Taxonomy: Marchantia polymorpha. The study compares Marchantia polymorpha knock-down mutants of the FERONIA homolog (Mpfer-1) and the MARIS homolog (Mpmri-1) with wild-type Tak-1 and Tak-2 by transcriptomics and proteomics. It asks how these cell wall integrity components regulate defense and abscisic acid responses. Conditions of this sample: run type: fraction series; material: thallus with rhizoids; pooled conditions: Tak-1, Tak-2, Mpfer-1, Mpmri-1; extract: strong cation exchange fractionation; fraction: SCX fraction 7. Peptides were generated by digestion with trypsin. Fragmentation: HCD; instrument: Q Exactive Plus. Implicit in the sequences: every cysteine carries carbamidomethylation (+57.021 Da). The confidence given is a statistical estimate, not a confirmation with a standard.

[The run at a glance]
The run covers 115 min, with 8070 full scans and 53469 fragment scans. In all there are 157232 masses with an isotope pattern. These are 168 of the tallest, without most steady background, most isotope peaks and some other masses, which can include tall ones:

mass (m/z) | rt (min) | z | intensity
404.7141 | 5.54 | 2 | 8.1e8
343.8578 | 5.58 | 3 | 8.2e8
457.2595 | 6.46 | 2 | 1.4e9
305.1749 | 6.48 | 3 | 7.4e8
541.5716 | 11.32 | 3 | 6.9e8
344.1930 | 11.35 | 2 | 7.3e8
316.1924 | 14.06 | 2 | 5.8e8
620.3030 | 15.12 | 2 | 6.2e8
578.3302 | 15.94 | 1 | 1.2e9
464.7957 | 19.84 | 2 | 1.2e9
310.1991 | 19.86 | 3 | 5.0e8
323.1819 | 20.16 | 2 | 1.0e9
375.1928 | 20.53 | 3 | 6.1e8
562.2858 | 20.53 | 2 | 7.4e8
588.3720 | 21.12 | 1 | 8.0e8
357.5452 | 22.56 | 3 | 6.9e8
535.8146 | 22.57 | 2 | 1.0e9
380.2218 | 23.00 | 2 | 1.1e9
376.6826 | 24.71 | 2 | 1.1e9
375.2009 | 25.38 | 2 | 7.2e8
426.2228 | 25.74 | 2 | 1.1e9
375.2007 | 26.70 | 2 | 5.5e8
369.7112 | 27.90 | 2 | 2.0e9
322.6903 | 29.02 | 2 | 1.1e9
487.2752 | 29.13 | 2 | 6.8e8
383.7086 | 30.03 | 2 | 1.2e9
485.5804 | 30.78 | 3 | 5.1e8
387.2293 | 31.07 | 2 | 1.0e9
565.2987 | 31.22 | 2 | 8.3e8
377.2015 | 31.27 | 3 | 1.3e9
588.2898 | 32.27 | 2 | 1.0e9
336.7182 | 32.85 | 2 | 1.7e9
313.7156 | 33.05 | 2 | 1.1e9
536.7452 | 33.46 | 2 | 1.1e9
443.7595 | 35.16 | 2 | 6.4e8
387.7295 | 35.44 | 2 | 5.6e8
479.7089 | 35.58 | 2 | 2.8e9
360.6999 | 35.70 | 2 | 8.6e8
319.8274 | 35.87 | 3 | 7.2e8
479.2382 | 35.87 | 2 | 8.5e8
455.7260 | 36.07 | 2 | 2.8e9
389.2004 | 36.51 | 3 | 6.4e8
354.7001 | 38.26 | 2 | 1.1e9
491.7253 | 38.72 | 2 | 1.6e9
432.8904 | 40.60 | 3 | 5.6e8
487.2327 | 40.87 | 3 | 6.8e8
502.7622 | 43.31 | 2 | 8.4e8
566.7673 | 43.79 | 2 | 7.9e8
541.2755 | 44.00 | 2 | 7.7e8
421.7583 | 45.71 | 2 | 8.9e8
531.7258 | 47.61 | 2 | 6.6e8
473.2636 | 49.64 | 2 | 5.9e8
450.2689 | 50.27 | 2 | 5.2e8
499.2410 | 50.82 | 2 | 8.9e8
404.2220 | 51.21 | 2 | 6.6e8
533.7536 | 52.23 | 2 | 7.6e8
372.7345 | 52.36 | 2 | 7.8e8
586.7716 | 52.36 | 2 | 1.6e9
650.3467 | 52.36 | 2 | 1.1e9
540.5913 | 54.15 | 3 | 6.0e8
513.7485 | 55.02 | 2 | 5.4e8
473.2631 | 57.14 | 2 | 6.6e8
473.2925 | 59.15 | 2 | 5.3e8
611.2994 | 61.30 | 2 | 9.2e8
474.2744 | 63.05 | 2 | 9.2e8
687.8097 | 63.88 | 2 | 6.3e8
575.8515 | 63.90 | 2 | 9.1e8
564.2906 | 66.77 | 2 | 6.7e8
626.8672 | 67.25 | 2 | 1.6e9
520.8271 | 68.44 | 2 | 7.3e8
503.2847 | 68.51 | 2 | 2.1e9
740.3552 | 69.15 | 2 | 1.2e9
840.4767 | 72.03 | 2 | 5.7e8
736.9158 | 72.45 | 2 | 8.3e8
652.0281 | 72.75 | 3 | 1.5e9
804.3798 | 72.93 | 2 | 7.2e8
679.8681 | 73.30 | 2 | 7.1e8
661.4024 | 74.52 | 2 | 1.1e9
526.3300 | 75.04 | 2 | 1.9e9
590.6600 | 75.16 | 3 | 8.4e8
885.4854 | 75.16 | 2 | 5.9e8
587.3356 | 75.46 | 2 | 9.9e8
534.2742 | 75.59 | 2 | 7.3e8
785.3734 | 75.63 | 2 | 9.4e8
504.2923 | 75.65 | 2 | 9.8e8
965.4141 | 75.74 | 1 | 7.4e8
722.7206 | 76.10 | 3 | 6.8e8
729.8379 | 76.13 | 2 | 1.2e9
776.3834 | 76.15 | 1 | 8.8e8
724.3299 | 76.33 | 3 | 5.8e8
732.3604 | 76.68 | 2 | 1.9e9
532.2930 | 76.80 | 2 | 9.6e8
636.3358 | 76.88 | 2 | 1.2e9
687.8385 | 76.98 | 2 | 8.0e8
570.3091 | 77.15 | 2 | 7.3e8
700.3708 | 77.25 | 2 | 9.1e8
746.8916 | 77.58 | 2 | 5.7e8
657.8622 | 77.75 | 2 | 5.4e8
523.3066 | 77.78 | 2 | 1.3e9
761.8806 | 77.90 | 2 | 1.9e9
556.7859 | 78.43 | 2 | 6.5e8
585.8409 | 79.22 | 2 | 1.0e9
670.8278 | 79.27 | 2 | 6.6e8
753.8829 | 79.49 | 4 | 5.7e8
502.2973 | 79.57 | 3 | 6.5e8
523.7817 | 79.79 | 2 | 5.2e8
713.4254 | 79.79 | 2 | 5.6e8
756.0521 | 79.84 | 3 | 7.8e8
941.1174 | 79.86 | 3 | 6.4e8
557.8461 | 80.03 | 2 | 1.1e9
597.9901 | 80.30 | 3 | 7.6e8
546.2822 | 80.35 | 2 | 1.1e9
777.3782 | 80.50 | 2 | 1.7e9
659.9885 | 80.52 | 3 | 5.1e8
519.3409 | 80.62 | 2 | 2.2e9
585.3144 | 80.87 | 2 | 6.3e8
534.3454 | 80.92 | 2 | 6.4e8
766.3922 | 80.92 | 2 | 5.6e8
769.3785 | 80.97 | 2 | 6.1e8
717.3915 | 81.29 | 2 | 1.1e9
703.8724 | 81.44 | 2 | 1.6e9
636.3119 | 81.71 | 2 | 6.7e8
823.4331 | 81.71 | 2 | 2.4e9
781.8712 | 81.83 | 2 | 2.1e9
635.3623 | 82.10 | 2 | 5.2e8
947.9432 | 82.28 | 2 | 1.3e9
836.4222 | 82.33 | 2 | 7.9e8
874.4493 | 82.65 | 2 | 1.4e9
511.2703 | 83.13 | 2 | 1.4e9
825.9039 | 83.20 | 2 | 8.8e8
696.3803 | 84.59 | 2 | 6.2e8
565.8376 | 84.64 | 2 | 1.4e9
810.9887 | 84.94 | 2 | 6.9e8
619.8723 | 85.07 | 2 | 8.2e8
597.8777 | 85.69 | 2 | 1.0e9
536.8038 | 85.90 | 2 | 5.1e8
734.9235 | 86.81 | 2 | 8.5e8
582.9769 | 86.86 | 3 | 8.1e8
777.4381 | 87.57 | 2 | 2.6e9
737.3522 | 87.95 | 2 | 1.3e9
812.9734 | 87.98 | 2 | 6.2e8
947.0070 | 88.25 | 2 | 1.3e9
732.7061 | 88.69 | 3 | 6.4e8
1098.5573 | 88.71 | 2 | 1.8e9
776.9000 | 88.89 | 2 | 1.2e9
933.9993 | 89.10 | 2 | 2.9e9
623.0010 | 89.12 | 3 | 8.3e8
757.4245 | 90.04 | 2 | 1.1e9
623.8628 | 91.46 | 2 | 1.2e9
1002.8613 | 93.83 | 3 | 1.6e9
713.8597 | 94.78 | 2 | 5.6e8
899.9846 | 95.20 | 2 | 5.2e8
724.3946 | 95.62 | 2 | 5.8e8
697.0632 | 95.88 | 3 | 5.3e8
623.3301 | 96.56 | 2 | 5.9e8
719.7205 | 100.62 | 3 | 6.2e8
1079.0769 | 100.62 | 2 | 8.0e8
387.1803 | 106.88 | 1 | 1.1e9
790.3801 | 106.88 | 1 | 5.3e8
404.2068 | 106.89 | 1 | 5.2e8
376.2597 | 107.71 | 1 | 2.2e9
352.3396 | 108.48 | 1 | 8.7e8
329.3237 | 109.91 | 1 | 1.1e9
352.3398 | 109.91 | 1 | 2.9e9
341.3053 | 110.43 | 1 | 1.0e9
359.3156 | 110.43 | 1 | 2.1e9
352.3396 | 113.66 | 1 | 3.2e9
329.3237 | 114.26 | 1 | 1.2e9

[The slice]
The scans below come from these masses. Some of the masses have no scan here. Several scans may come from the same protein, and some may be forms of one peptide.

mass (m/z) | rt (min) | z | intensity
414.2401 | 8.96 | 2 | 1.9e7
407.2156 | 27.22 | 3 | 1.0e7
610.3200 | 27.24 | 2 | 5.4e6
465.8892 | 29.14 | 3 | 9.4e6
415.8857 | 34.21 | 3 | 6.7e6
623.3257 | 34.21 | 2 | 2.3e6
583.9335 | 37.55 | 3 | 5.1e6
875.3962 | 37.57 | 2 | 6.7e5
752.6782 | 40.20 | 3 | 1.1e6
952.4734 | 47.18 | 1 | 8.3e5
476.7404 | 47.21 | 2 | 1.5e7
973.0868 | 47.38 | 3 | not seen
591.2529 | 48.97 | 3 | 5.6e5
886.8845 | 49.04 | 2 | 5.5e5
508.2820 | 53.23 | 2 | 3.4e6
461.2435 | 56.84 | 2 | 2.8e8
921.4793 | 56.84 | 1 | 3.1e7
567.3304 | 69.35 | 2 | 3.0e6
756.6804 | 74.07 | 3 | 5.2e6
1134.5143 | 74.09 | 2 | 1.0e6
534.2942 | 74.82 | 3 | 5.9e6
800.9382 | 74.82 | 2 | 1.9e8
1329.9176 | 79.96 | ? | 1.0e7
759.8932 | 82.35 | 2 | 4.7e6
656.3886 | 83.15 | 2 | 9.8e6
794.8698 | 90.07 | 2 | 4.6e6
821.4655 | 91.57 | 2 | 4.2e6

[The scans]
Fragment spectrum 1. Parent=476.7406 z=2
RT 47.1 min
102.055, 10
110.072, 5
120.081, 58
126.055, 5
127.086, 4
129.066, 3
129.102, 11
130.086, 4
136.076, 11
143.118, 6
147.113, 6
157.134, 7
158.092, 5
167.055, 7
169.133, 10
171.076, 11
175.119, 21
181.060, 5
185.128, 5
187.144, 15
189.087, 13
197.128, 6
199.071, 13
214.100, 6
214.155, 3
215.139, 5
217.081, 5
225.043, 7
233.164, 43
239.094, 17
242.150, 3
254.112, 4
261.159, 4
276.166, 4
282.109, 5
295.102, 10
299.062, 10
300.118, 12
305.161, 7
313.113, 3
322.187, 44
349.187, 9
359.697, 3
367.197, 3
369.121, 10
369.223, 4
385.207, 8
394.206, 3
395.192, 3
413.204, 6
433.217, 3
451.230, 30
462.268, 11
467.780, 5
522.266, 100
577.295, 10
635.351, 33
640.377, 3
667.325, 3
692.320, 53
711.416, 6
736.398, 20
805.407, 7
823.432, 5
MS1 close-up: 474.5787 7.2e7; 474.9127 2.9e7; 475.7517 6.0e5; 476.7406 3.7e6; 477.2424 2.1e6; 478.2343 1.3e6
Fragment annotation:
102.055 → a1
120.081 → F immonium
157.134 → LA-28 internal
158.092 → y1-17
175.119 → y1
185.128 → LA internal
187.144 → TL-28 internal
189.087 → a2
197.128 → TL-18 internal
199.071 → b2-18
215.139 → TL internal
217.081 → b2
300.118 → b3-18
305.161 → y2-17
322.187 → y2
359.697 → y6-18^2+
413.204 → b4-18
433.217 → y3-18
451.230 → y3
522.266 → y4
635.351 → y5
736.398 → y6
823.432 → y7
Best match: ESTLAEFR
Assignment confidence: 99%

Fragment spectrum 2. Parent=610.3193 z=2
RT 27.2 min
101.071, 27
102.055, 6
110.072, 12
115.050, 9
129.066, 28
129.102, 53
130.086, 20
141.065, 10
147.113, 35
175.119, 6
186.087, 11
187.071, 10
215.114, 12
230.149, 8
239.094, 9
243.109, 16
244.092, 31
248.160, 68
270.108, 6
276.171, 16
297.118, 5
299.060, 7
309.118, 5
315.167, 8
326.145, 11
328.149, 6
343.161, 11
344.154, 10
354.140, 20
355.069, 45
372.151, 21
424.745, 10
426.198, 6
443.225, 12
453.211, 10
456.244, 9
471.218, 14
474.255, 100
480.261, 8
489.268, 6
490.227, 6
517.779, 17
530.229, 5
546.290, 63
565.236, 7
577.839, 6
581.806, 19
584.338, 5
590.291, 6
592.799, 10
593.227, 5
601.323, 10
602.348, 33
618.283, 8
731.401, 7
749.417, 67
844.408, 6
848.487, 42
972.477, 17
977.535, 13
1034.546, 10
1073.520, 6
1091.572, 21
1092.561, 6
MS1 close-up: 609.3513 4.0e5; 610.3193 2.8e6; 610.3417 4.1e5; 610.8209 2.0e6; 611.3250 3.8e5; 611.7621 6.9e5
Fragment annotation:
101.071 → a2
102.055 → E immonium
115.050 → GG internal
129.066 → b2
129.102 → y1-18
130.086 → y1-17
147.113 → y1
186.087 → b3
187.071 → GE internal
215.114 → a4
230.149 → y2-18
243.109 → b4
244.092 → GGE internal
248.160 → y2
276.171 → FK internal
328.149 → PET internal
343.161 → GGEV internal
344.154 → a5
354.140 → b5-18
372.151 → b5
424.745 → y7^2+
443.225 → a6
453.211 → b6-18
456.244 → y4-18
471.218 → b6
474.255 → y4
480.261 → y8-18^2+
489.268 → y8^2+
517.779 → y9^2+
546.290 → y10^2+
581.806 → y11^2+
584.338 → y5-18
590.291 → a7
602.348 → y5
618.283 → b7
731.401 → y6-18
749.417 → y6
848.487 → y7
972.477 → b10
977.535 → y8
1034.546 → y9
1073.520 → b11
1091.572 → y10
Best match: GAGGEVFKPETK
Assignment confidence: 99%

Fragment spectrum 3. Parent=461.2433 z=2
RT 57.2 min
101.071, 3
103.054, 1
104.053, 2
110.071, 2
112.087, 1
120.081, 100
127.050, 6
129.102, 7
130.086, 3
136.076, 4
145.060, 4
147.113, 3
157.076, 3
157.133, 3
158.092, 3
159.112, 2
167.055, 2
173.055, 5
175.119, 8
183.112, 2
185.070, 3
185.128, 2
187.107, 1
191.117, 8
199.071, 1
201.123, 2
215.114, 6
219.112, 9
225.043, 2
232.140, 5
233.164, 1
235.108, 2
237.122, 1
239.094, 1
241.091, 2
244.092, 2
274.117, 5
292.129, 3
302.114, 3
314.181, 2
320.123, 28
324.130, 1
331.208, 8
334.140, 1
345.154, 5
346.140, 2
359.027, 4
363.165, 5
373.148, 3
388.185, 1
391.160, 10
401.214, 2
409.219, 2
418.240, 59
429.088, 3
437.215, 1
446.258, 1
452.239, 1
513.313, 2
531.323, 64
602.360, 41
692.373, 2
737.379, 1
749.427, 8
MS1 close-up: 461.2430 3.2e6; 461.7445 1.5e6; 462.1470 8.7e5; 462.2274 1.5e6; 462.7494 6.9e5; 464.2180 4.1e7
Fragment annotation:
112.087 → R-17 immonium
120.081 → F immonium
145.060 → a2
157.133 → AI-28 internal
158.092 → y1-17
159.112 → SV-28 internal
173.055 → b2
175.119 → y1
183.112 → IS-18 internal
185.128 → AI internal
187.107 → SV internal
191.117 → FA-28 internal
201.123 → IS internal
215.114 → y2-17
219.112 → FA internal
232.140 → y2
292.129 → a3
302.114 → b3-18
314.181 → y3-17
320.123 → b3
331.208 → y3
334.140 → DFA internal
363.165 → a4
373.148 → b4-18
391.160 → b4
401.214 → y4-17
418.240 → y4
452.239 → precursor-18^2+
513.313 → y5-18
531.323 → y5
602.360 → y6
749.427 → y7
Best match: GDFAISVGR
Assignment confidence: 99%

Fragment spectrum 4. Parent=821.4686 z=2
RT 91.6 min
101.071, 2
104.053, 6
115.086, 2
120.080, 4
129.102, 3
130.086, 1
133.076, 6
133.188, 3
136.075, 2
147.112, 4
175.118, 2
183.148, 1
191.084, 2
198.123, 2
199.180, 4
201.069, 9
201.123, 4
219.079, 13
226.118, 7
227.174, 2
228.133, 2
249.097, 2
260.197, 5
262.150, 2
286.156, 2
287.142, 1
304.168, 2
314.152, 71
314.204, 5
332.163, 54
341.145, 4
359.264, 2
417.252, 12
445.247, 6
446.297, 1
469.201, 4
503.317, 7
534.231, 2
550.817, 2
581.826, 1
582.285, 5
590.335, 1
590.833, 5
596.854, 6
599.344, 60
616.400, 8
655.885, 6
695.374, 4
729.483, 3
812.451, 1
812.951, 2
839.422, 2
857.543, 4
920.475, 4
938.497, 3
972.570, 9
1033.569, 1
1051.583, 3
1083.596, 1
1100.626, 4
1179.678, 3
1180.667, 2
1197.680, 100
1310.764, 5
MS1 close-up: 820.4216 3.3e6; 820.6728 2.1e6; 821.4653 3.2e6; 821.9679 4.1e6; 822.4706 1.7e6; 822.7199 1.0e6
Fragment annotation:
101.071 → Q immonium
104.053 → M immonium
129.102 → y1-18
130.086 → y1-17
147.112 → y1
191.084 → a2
198.123 → PQ-28 internal
199.180 → LL-28 internal
201.069 → b2-18
201.123 → SL internal
219.079 → b2
226.118 → PQ internal
227.174 → LL internal
260.197 → y2
304.168 → a3
314.152 → b3-18
314.204 → SLL internal
332.163 → b3
341.145 → PQD internal
359.264 → y3
417.252 → a4
445.247 → b4
446.297 → y4
469.201 → PQDQ internal
503.317 → y5
550.817 → y10^2+
582.285 → PQDQI internal
590.335 → y11-18^2+
590.833 → y11-17^2+
599.344 → y11^2+
616.400 → y6
655.885 → y12^2+
695.374 → PQDQIL internal
729.483 → y7
812.451 → precursor-18^2+
812.951 → precursor-17^2+
857.543 → y8
972.570 → y9
1083.596 → y10-17
1100.626 → y10
1179.678 → y11-18
1197.680 → y11
1310.764 → y12
Best match: MSLLPQDQILGSVLK
Assignment confidence: 99%

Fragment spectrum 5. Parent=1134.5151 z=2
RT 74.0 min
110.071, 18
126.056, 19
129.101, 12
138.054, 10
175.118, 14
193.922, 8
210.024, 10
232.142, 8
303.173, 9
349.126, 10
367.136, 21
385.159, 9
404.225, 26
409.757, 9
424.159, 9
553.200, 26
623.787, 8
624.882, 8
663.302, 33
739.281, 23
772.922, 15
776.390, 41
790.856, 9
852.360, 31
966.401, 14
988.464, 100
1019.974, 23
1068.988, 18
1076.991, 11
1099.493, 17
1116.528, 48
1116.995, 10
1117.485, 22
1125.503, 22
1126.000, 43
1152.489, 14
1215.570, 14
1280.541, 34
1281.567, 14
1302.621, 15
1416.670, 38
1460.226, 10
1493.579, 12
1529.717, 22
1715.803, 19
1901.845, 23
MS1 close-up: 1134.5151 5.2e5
Fragment annotation:
110.071 → H immonium
175.118 → y1
232.142 → y2
303.173 → y3
349.126 → b3-18
367.136 → b3
404.225 → y4
424.159 → b4
553.200 → b5
663.302 → y7
739.281 → b6
776.390 → y8
852.360 → b7
966.401 → b8
988.464 → y10
1019.974 → y19^2+
1076.991 → y20^2+
1099.493 → y11-17
1116.528 → y11
1125.503 → precursor-18^2+
1126.000 → precursor-17^2+
1152.489 → b10
1215.570 → y12
1280.541 → b11
1302.621 → y13
1416.670 → y14
1715.803 → y16
Best match: DNHGEWINSVQPDIGSDTAGR
Assignment confidence: 99%

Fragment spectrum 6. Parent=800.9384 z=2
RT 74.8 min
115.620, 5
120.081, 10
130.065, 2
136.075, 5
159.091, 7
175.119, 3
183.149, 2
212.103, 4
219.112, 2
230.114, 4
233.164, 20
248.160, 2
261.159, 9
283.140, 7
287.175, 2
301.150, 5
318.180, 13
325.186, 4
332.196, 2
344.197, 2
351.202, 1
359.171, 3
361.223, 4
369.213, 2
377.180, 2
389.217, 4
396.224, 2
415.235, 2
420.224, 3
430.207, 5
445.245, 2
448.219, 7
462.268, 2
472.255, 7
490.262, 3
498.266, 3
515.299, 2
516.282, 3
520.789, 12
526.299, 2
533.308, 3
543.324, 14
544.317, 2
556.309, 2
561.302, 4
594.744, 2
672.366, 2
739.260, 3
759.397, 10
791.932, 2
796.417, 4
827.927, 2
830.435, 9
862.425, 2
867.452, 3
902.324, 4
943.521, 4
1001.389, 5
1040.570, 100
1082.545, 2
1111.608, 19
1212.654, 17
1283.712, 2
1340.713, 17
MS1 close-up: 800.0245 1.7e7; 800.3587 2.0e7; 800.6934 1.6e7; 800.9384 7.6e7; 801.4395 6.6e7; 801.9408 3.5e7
Fragment annotation:
120.081 → F immonium
175.119 → y1
212.103 → GAT-18 internal
230.114 → GAT internal
233.164 → a2
261.159 → b2
301.150 → GATA internal
318.180 → b3
361.223 → a4
369.213 → PLAS internal
389.217 → b4
462.268 → a5
490.262 → b5
520.789 → y10^2+
526.299 → y5-17
533.308 → a6
543.324 → y5
556.309 → y11^2+
561.302 → b6
672.366 → y6
759.397 → y7
791.932 → precursor-18^2+
830.435 → y8
943.521 → y9
1040.570 → y10
1111.608 → y11
1212.654 → y12
1340.713 → y14
Best match: FIGATAPLASEPGTIR
Assignment confidence: 99%

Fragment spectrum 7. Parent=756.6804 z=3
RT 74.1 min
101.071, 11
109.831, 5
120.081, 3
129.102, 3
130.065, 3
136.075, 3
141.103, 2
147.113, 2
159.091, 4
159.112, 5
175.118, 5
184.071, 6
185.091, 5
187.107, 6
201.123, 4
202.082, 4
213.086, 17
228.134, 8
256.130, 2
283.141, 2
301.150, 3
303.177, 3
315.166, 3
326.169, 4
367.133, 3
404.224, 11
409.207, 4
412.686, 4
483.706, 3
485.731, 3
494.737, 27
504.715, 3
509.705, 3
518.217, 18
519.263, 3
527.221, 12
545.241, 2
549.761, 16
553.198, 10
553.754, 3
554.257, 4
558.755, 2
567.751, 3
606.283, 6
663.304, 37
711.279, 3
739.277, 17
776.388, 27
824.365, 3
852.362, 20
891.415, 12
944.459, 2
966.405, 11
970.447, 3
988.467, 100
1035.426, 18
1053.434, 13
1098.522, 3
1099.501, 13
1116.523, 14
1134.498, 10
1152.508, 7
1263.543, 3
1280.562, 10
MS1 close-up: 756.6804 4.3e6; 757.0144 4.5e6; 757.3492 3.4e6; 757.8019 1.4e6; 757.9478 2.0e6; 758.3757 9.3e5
The same neutral mass as scan 5, in a different charge state and at about the same time. Shared peaks include that scan's b11, y1, y3, y4, y7, y8, y10 and y11.
Fragment annotation:
101.071 → Q immonium
159.091 → W immonium
159.112 → SV-28 internal
175.118 → y1
184.071 → b3^2+
185.091 → PD-28 internal
187.107 → SV internal
202.082 → a2
213.086 → PD internal
228.134 → IN internal
283.141 → NSV-18 internal
301.150 → NSV internal
303.177 → y3
315.166 → INS internal
326.169 → PDI internal
367.133 → b3
404.224 → y4
483.706 → b8^2+
485.731 → y10-18^2+
494.737 → y10^2+
518.217 → b9-18^2+
527.221 → b9^2+
549.761 → y11-18^2+
553.198 → b5
567.751 → b10-18^2+
606.283 → y6
663.304 → y7
711.279 → a6
739.277 → b6
776.388 → y8
824.365 → a7
852.362 → b7
891.415 → y9
966.405 → b8
988.467 → y10
1035.426 → b9-18
1053.434 → b9
1098.522 → y11-18
1099.501 → y11-17
1116.523 → y11
1134.498 → b10-18
1152.508 → b10
1263.543 → b11-17
1280.562 → b11
Best match: DNHGEWINSVQPDIGSDTAGR
Assignment confidence: 99%

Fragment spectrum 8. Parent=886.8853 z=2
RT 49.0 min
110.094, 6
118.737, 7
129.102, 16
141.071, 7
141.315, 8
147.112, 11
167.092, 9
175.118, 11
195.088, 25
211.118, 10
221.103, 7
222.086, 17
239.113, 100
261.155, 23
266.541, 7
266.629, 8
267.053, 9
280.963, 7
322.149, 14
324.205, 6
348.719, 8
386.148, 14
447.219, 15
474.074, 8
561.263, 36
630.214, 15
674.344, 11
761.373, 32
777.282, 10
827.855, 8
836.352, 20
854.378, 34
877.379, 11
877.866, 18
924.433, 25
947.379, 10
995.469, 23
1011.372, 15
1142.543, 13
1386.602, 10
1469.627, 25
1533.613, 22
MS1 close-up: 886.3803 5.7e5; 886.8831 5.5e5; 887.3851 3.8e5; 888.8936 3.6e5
Fragment annotation:
129.102 → y1-18
147.112 → y1
211.118 → a2
221.103 → b2-18
239.113 → b2
261.155 → y2
322.149 → b3-64
386.148 → b3
447.219 → y4
561.263 → y5
630.214 → b5
674.344 → y6
761.373 → y7
777.282 → b6
854.378 → precursor-64^2+
877.379 → precursor-18^2+
877.866 → precursor-17^2+
924.433 → y8
947.379 → b8-64
995.469 → y9
1011.372 → b8
1142.543 → y10
1386.602 → y12
Best match: THM(ox)DEFAYSINGENK with an M+1 precursor
Assignment confidence: 99%

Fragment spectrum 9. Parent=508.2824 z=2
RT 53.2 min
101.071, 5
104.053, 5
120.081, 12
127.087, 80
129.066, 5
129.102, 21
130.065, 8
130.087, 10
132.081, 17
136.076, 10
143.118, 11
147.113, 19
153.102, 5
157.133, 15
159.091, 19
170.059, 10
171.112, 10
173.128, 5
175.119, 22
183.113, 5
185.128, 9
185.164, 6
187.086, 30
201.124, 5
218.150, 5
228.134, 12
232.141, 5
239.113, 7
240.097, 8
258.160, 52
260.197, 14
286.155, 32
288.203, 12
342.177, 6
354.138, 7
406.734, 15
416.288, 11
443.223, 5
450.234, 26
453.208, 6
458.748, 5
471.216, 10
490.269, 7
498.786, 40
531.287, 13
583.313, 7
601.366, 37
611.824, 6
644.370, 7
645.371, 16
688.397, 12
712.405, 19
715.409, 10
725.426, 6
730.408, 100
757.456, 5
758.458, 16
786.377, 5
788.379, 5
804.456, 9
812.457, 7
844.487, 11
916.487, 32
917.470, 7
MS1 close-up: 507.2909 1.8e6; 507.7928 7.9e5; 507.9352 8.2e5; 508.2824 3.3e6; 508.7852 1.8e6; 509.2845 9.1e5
Fragment annotation:
101.071 → Q immonium
129.102 → y1-18
130.087 → y1-17
147.113 → y1
159.091 → W immonium
258.160 → a2
260.197 → y2
286.155 → b2
342.177 → GQGV internal
416.288 → y4
450.234 → y8-17^2+
458.748 → y8^2+
601.366 → y6
712.405 → y7-18
730.408 → y7
916.487 → y8
Best match: VWEGQGVIK
Assignment confidence: 99%

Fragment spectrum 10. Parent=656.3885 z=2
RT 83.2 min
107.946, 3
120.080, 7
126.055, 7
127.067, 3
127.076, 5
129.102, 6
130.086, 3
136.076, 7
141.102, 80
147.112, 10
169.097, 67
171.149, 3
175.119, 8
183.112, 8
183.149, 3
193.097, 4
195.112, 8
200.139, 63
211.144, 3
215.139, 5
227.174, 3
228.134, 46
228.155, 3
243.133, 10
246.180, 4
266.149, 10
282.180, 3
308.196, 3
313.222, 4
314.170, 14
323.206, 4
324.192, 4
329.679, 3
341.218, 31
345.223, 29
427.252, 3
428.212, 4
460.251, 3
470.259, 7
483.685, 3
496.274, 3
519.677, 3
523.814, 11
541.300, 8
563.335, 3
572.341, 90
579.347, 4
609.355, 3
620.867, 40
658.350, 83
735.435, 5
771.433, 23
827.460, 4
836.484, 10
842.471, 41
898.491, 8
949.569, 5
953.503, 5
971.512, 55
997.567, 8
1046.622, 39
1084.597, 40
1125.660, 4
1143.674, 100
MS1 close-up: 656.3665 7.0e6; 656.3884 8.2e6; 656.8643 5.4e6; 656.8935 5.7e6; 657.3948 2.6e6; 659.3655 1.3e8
Fragment annotation:
120.080 → F immonium
129.102 → y1-18
130.086 → y1-17
141.102 → a2
147.112 → y1
169.097 → b2
183.149 → PL-28 internal
195.112 → PP internal
211.144 → PL internal
215.139 → LT internal
246.180 → y2
266.149 → b3
308.196 → PPL internal
523.814 → y10^2+
563.335 → y11-18^2+
572.341 → y11^2+
579.347 → PPLTGL internal
620.867 → y12^2+
735.435 → y7
836.484 → y8
949.569 → y9
1046.622 → y10
1125.660 → y11-18
1143.674 → y11
Best match: APPPLTGLTFAVK
Assignment confidence: 99%

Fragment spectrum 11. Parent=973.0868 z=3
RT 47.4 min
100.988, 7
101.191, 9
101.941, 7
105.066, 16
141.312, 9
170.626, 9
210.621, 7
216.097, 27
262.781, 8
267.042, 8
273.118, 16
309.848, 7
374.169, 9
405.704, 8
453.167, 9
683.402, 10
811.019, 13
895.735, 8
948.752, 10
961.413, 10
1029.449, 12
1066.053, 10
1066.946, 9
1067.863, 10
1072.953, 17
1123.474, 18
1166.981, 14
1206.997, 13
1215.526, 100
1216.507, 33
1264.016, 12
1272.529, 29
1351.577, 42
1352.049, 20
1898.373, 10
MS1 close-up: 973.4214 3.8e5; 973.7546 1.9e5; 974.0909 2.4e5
Fragment annotation:
216.097 → b2
273.118 → b3
374.169 → b4
1029.449 → y19^2+
1072.953 → y20^2+
1123.474 → y21^2+
1166.981 → y22^2+
1206.997 → y23-17^2+
1215.526 → y23^2+
1264.016 → y24-17^2+
1272.529 → y24^2+
1351.577 → y26^2+
Best match: SQGTNPSTSNGASGEDGYSEGFTREPER
Assignment confidence: 90%

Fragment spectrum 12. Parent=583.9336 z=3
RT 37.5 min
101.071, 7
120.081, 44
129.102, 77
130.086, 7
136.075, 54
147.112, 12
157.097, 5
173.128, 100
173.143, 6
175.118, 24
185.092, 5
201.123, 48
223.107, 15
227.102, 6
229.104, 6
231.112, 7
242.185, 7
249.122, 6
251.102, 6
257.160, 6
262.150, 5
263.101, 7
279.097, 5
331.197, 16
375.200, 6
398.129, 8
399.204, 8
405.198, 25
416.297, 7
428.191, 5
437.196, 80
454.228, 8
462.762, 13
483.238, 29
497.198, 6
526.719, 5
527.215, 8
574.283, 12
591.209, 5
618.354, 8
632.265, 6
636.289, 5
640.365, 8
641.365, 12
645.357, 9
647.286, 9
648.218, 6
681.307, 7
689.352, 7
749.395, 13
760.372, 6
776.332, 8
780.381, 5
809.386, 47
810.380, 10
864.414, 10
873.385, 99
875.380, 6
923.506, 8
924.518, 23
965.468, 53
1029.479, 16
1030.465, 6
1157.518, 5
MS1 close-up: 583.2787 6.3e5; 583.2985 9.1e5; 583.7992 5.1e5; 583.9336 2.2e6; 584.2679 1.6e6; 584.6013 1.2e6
Fragment annotation:
129.102 → GV-28 internal
136.075 → Y immonium
157.097 → GV internal
173.128 → a2
175.118 → y1
201.123 → b2
223.107 → SY-28 internal
227.102 → PE internal
251.102 → SY internal
262.150 → y2
279.097 → YD internal
399.204 → y3
405.198 → y7-64^2+
428.191 → y7-18^2+
437.196 → y7^2+
632.265 → b6-18
636.289 → y12^2+
647.286 → y5
776.332 → y6
809.386 → y7-64
873.385 → y7
1029.479 → y9
1157.518 → y11
Best match: ISYDNGAGVPEM(ox)THSR
Assignment confidence: 99%
Probable co-eluting peptide: TVTDMSDKLR, 2+, precursor 583.30. Ions: y3 416.297, y5 618.354, y6 749.395, y8 965.468

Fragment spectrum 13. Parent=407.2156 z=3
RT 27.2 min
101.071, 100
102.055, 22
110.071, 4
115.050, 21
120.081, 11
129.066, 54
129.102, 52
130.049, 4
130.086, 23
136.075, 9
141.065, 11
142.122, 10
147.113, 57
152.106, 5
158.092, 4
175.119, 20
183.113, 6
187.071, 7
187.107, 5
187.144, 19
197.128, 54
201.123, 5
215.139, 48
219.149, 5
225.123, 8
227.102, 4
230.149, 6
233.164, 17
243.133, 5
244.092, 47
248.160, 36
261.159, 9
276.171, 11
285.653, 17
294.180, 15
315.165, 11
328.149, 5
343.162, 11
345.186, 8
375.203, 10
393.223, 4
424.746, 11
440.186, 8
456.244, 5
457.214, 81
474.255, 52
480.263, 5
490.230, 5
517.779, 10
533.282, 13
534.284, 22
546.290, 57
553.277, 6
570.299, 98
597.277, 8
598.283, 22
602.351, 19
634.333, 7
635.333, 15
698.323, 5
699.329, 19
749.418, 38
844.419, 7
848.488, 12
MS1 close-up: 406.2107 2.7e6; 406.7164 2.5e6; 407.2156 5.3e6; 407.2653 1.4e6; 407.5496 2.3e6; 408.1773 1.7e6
Same neutral mass as scan 2, in a different charge state and at about the same time. Recurring here: that scan's y2, y4, y5, y6, y7, y7^2+, y9^2+ and y10^2+.
Fragment annotation:
101.071 → a2
102.055 → E immonium
120.081 → F immonium
129.066 → b2
129.102 → y1-18
130.086 → y1-17
147.113 → y1
158.092 → a3
230.149 → y2-18
244.092 → GGE internal
248.160 → y2
328.149 → PET internal
343.162 → GGEV internal
424.746 → y7^2+
456.244 → y4-18
474.255 → y4
480.263 → y8-18^2+
517.779 → y9^2+
546.290 → y10^2+
602.351 → y5
749.418 → y6
848.488 → y7
Best match: GAGGEVFKPETK
Assignment confidence: 99%

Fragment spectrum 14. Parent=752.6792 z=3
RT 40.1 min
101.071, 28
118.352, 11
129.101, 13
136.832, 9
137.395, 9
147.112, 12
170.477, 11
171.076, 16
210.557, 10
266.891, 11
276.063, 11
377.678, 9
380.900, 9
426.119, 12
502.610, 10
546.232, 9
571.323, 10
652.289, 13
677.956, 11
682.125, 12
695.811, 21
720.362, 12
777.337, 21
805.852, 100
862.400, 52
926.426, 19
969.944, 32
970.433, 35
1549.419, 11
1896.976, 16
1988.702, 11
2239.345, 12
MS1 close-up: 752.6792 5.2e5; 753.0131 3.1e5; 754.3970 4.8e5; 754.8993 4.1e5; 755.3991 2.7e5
Fragment annotation:
101.071 → Q immonium
171.076 → b2-18
652.289 → y12^2+
695.811 → y13^2+
777.337 → y14^2+
805.852 → y15^2+
862.400 → y16^2+
926.426 → y17^2+
969.944 → y18^2+
Best match: STQSQLGYSPSGEERDEATGR with an M+1 precursor
Assignment confidence: 90%

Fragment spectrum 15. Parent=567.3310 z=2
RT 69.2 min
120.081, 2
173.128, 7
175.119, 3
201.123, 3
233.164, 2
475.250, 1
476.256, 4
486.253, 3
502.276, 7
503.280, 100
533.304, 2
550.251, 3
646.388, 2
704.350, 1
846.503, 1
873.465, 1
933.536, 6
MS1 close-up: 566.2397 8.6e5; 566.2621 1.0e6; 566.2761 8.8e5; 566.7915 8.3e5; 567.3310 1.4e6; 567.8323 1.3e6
Fragment annotation:
173.128 → a2
175.119 → y1
201.123 → b2
533.304 → y5
646.388 → y6
846.503 → y8
933.536 → y9
Best match: TVSSLLASTVR
Assignment confidence: 99%

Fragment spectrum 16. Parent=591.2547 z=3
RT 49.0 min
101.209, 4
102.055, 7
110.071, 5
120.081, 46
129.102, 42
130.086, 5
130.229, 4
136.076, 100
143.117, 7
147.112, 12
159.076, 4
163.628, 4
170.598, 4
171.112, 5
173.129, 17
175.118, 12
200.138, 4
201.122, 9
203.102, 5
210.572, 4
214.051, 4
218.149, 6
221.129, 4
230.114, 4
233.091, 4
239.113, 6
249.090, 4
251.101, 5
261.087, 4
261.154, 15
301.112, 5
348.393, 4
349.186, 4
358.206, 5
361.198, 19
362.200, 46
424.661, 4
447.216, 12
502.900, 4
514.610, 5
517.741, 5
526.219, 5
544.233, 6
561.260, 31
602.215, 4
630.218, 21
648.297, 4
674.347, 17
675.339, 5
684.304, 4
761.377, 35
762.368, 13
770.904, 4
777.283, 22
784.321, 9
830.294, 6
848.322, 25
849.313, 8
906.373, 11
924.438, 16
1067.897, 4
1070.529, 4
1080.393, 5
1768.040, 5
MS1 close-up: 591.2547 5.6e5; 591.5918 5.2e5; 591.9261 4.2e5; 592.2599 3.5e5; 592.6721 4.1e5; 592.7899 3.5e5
Fragment annotation:
102.055 → E immonium
110.071 → H immonium
120.081 → F immonium
129.102 → y1-18
130.086 → y1-17
136.076 → Y immonium
147.112 → y1
173.129 → SI-28 internal
201.122 → SI internal
233.091 → YS-18 internal
239.113 → b2
251.101 → YS internal
261.154 → y2
301.112 → NGE internal
424.661 → b7^2+
447.216 → y4
544.233 → y5-17
561.260 → y5
630.218 → b5
674.347 → y6
761.377 → y7
777.283 → b6
784.321 → b7-64
848.322 → b7
924.438 → y8
1080.393 → b9-18
Best match: THM(ox)DEFAYSINGENK
Assignment confidence: 90%

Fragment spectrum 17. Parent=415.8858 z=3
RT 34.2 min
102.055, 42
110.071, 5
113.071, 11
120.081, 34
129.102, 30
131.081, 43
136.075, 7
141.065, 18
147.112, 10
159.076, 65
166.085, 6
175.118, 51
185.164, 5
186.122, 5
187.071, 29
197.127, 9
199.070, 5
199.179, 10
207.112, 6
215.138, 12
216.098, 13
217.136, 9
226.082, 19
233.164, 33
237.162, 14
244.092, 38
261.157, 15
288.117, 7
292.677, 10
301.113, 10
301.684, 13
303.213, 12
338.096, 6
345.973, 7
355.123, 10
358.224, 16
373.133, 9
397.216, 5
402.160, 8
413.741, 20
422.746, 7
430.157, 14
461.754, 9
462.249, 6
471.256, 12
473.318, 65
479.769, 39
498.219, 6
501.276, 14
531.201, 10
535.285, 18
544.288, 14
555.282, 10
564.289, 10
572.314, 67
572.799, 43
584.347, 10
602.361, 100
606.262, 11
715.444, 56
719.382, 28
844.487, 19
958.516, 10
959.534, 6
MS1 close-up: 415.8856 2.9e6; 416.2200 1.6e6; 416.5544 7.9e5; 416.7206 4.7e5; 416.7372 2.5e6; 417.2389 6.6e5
Fragment annotation:
102.055 → E immonium
131.081 → a2
141.065 → b2-18
159.076 → b2
175.118 → y1
187.071 → GE internal
216.098 → EN-28 internal
226.082 → EN-18 internal
237.162 → y4^2+
244.092 → EN internal
288.117 → b3
292.677 → y5-18^2+
301.113 → GEN internal
301.684 → y5^2+
303.213 → y2
355.123 → ENE-18 internal
358.224 → y6^2+
373.133 → ENE internal
402.160 → b4
413.741 → y7-18^2+
422.746 → y7^2+
430.157 → GENE internal
471.256 → y8-17^2+
473.318 → y4
479.769 → y8^2+
531.201 → b5
535.285 → y9-18^2+
544.288 → y9^2+
564.289 → y10-17^2+
572.799 → y10^2+
584.347 → y5-18
602.361 → y5
715.444 → y6
844.487 → y7
Best match: TGENEIEGLKR
Assignment confidence: 99%

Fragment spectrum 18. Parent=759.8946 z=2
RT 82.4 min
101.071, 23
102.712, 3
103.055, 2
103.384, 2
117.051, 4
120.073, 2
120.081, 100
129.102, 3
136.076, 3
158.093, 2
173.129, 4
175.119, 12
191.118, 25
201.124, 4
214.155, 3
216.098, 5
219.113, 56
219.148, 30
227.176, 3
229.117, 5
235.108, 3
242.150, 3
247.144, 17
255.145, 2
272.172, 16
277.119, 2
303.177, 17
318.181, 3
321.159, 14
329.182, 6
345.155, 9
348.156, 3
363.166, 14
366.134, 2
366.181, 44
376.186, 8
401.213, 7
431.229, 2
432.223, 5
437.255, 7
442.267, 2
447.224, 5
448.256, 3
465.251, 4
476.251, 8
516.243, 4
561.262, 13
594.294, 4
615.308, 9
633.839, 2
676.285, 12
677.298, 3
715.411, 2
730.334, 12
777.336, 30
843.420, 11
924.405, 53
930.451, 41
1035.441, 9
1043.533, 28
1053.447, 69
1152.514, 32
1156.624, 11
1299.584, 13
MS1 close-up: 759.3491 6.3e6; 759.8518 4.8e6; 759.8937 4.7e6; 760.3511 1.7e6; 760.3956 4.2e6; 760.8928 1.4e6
Fragment annotation:
101.071 → Q immonium
120.081 → F immonium
158.093 → y1-17
175.119 → y1
235.108 → b2
255.145 → y2-17
272.172 → y2
329.182 → SQL internal
345.155 → b3-18
363.166 → b3
401.213 → y3
442.267 → SQLL internal
448.256 → a4
476.251 → b4
516.243 → y4
615.308 → y5
633.839 → y11-18^2+
730.334 → y6
843.420 → y7
930.451 → y8
1043.533 → y9
1156.624 → y10
Best match: FSQLLSLDVDEPR
Assignment confidence: 99%
Probable co-eluting peptide: FAFVEFTDEEGAR, 2+, precursor 759.35. Ions: b2 219.113, y3 303.177, b3 366.181, y4 432.223, b4 465.251, y5 561.262, b5 594.294, y6 676.285, y7 777.336, y8 924.405, y9 1053.447, y10 1152.514, y11 1299.584

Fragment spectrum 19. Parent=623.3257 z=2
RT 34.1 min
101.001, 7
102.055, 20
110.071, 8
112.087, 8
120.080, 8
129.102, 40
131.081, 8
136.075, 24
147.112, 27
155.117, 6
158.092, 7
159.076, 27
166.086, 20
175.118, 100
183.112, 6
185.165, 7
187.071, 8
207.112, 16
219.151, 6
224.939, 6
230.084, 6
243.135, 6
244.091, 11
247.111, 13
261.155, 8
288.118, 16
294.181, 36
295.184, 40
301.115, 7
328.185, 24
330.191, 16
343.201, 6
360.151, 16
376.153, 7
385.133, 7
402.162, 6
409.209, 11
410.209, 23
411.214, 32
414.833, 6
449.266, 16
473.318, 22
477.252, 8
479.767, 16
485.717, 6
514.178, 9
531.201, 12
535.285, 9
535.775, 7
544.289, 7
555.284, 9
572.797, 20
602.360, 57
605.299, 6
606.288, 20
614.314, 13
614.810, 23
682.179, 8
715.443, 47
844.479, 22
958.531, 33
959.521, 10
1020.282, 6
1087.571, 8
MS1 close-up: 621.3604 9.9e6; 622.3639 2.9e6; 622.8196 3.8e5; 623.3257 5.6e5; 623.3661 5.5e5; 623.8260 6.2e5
Same neutral mass as scan 17, in a different charge state and at about the same time. Recurring here: that scan's y1, y4, y5, y6, y7, y8^2+, y9^2+ and y10^2+.
Fragment annotation:
102.055 → E immonium
112.087 → R-17 immonium
131.081 → a2
158.092 → y1-17
159.076 → b2
175.118 → y1
187.071 → GE internal
243.135 → EI internal
244.091 → EN internal
288.118 → b3
301.115 → GEN internal
385.133 → b4-17
402.162 → b4
473.318 → y4
479.767 → y8^2+
514.178 → b5-17
531.201 → b5
535.285 → y9-18^2+
535.775 → y9-17^2+
544.289 → y9^2+
572.797 → y10^2+
602.360 → y5
614.314 → precursor-18^2+
614.810 → precursor-17^2+
715.443 → y6
844.479 → y7
958.531 → y8
1087.571 → y9
Best match: TGENEIEGLKR
Assignment confidence: 99%

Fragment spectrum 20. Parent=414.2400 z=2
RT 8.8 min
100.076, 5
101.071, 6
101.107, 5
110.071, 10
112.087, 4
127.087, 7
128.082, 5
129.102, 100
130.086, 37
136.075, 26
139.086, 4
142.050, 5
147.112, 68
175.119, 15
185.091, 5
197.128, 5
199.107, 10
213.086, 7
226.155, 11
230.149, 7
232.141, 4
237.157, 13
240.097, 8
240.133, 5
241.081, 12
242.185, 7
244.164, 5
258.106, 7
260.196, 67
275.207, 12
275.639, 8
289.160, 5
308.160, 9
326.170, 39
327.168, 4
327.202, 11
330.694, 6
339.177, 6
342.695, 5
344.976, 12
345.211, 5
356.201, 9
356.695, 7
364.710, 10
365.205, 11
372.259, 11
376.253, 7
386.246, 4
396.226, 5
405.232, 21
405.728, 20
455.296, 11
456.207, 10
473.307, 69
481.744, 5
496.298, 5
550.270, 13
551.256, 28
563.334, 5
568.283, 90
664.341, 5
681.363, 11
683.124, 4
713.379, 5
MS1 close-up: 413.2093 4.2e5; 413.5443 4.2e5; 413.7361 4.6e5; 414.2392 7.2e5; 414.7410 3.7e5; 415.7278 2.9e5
Fragment annotation: no assignments
Best match: unidentified

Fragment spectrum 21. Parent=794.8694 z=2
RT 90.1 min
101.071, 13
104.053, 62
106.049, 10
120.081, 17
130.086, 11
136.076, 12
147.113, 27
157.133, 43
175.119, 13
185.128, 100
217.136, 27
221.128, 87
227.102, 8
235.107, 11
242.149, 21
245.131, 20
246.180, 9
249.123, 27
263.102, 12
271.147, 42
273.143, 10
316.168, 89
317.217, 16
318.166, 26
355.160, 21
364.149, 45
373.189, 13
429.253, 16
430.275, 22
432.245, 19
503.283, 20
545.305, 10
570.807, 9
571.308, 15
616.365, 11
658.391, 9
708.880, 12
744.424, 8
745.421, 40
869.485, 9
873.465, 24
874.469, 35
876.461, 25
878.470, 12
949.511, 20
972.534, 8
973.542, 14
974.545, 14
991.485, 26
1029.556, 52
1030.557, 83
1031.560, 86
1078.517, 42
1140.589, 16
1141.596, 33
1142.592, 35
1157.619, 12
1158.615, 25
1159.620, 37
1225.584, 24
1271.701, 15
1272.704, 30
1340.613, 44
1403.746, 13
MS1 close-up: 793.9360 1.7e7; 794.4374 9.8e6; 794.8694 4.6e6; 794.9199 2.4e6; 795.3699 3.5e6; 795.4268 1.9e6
Fragment annotation:
104.053 → M immonium
120.081 → F immonium
175.119 → y1
221.128 → a2
249.123 → b2
364.149 → b3
430.275 → y4
545.305 → y5
658.391 → y6
745.421 → y7
876.461 → y8
991.485 → y9
1078.517 → y10
1225.584 → y11
1340.613 → y12
Best match: TFDFSDMSLDAALR
Assignment confidence: 99%
Probable co-eluting peptide: ALMLQGVEQLADAVK, 2+, precursor 793.43. Ions: y1 147.113, b2 185.128, y2 246.180, b3 316.168, y3 317.217, b4 429.253, y4 432.245, y5 503.283, y6 616.365, y7 744.424, y8 873.465, y9 972.534, y10 1029.556, y11 1157.619

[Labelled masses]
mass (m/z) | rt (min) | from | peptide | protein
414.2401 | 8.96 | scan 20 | not assigned | -
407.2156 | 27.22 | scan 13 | GAGGEVFKPETK | SEC7 domain-containing protein (A0A176W8N8)
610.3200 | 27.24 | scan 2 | GAGGEVFKPETK | SEC7 domain-containing protein (A0A176W8N8)
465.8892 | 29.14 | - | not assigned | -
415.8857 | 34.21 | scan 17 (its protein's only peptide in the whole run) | TGENEIEGLKR | Pre-mRNA cleavage factor Im 25 kDa subunit (A0A176W816) (rests on one peptide)
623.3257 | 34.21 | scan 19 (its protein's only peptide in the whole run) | TGENEIEGLKR | Pre-mRNA cleavage factor Im 25 kDa subunit (A0A176W816) (rests on one peptide)
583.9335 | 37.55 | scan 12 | ISYDNGAGVPEM(ox)THSR | SEC7 domain-containing protein (A0A176W8N8)
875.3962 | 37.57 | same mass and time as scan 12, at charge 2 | ISYDNGAGVPEM(ox)THSR | SEC7 domain-containing protein (A0A176W8N8)
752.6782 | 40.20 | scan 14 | STQSQLGYSPSGEERDEATGR with an M+1 precursor | SEC7 domain-containing protein (A0A176W8N8)
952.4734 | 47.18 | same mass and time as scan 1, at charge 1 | ESTLAEFR | Amidase domain-containing protein (A0A176VM95)
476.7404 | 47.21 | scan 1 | ESTLAEFR | Amidase domain-containing protein (A0A176VM95)
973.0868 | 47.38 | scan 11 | SQGTNPSTSNGASGEDGYSEGFTREPER | SEC7 domain-containing protein (A0A176W8N8)
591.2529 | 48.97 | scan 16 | THM(ox)DEFAYSINGENK | Amidase domain-containing protein (A0A176VM95)
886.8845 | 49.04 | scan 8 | THM(ox)DEFAYSINGENK with an M+1 precursor | Amidase domain-containing protein (A0A176VM95)
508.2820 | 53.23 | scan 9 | VWEGQGVIK | Nucleoside diphosphate kinase (A0AAF6ANY3)
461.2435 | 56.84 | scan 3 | GDFAISVGR | Nucleoside diphosphate kinase (A0AAF6ANY3)
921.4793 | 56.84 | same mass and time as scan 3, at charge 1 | GDFAISVGR | Nucleoside diphosphate kinase (A0AAF6ANY3)
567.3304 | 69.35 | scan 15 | TVSSLLASTVR | SEC7 domain-containing protein (A0A176W8N8)
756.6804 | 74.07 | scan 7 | DNHGEWINSVQPDIGSDTAGR | Amidase domain-containing protein (A0A176VM95)
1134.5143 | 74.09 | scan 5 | DNHGEWINSVQPDIGSDTAGR | Amidase domain-containing protein (A0A176VM95)
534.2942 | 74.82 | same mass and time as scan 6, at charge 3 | FIGATAPLASEPGTIR | Nucleoside diphosphate kinase (A0AAF6ANY3)
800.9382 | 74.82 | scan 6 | FIGATAPLASEPGTIR | Nucleoside diphosphate kinase (A0AAF6ANY3)
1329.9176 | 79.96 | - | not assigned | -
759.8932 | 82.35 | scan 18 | FSQLLSLDVDEPR | SEC7 domain-containing protein (A0A176W8N8)
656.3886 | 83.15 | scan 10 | APPPLTGLTFAVK | Amidase domain-containing protein (A0A176VM95)
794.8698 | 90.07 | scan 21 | TFDFSDMSLDAALR | SEC7 domain-containing protein (A0A176W8N8)
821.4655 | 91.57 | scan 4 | MSLLPQDQILGSVLK | Amidase domain-containing protein (A0A176VM95)

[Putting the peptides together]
- Scans 1, 4, 5, 7, 8, 10 and 16: 5 peptides of Amidase domain-containing protein (AXG93_3719s1340, A0A176VM95). These scans cover residues 138-150, 195-209, 326-340, 398-418 and 470-477 of its 673 residues.
- Scans 2, 11, 12, 13, 14, 15, 18 and 21: 7 peptides of SEC7 domain-containing protein (AXG93_2446s1170, A0A176W8N8). These scans cover residues 4-24, 279-306, 677-690, 790-805, 1000-1012, 1190-1200 and 1275-1286 of its 1523 residues.
- Scans 3, 6 and 9: 3 peptides of Nucleoside diphosphate kinase (Mp_1g11230, A0AAF6ANY3). These scans cover residues 157-165 and 170-194 of its 232 residues.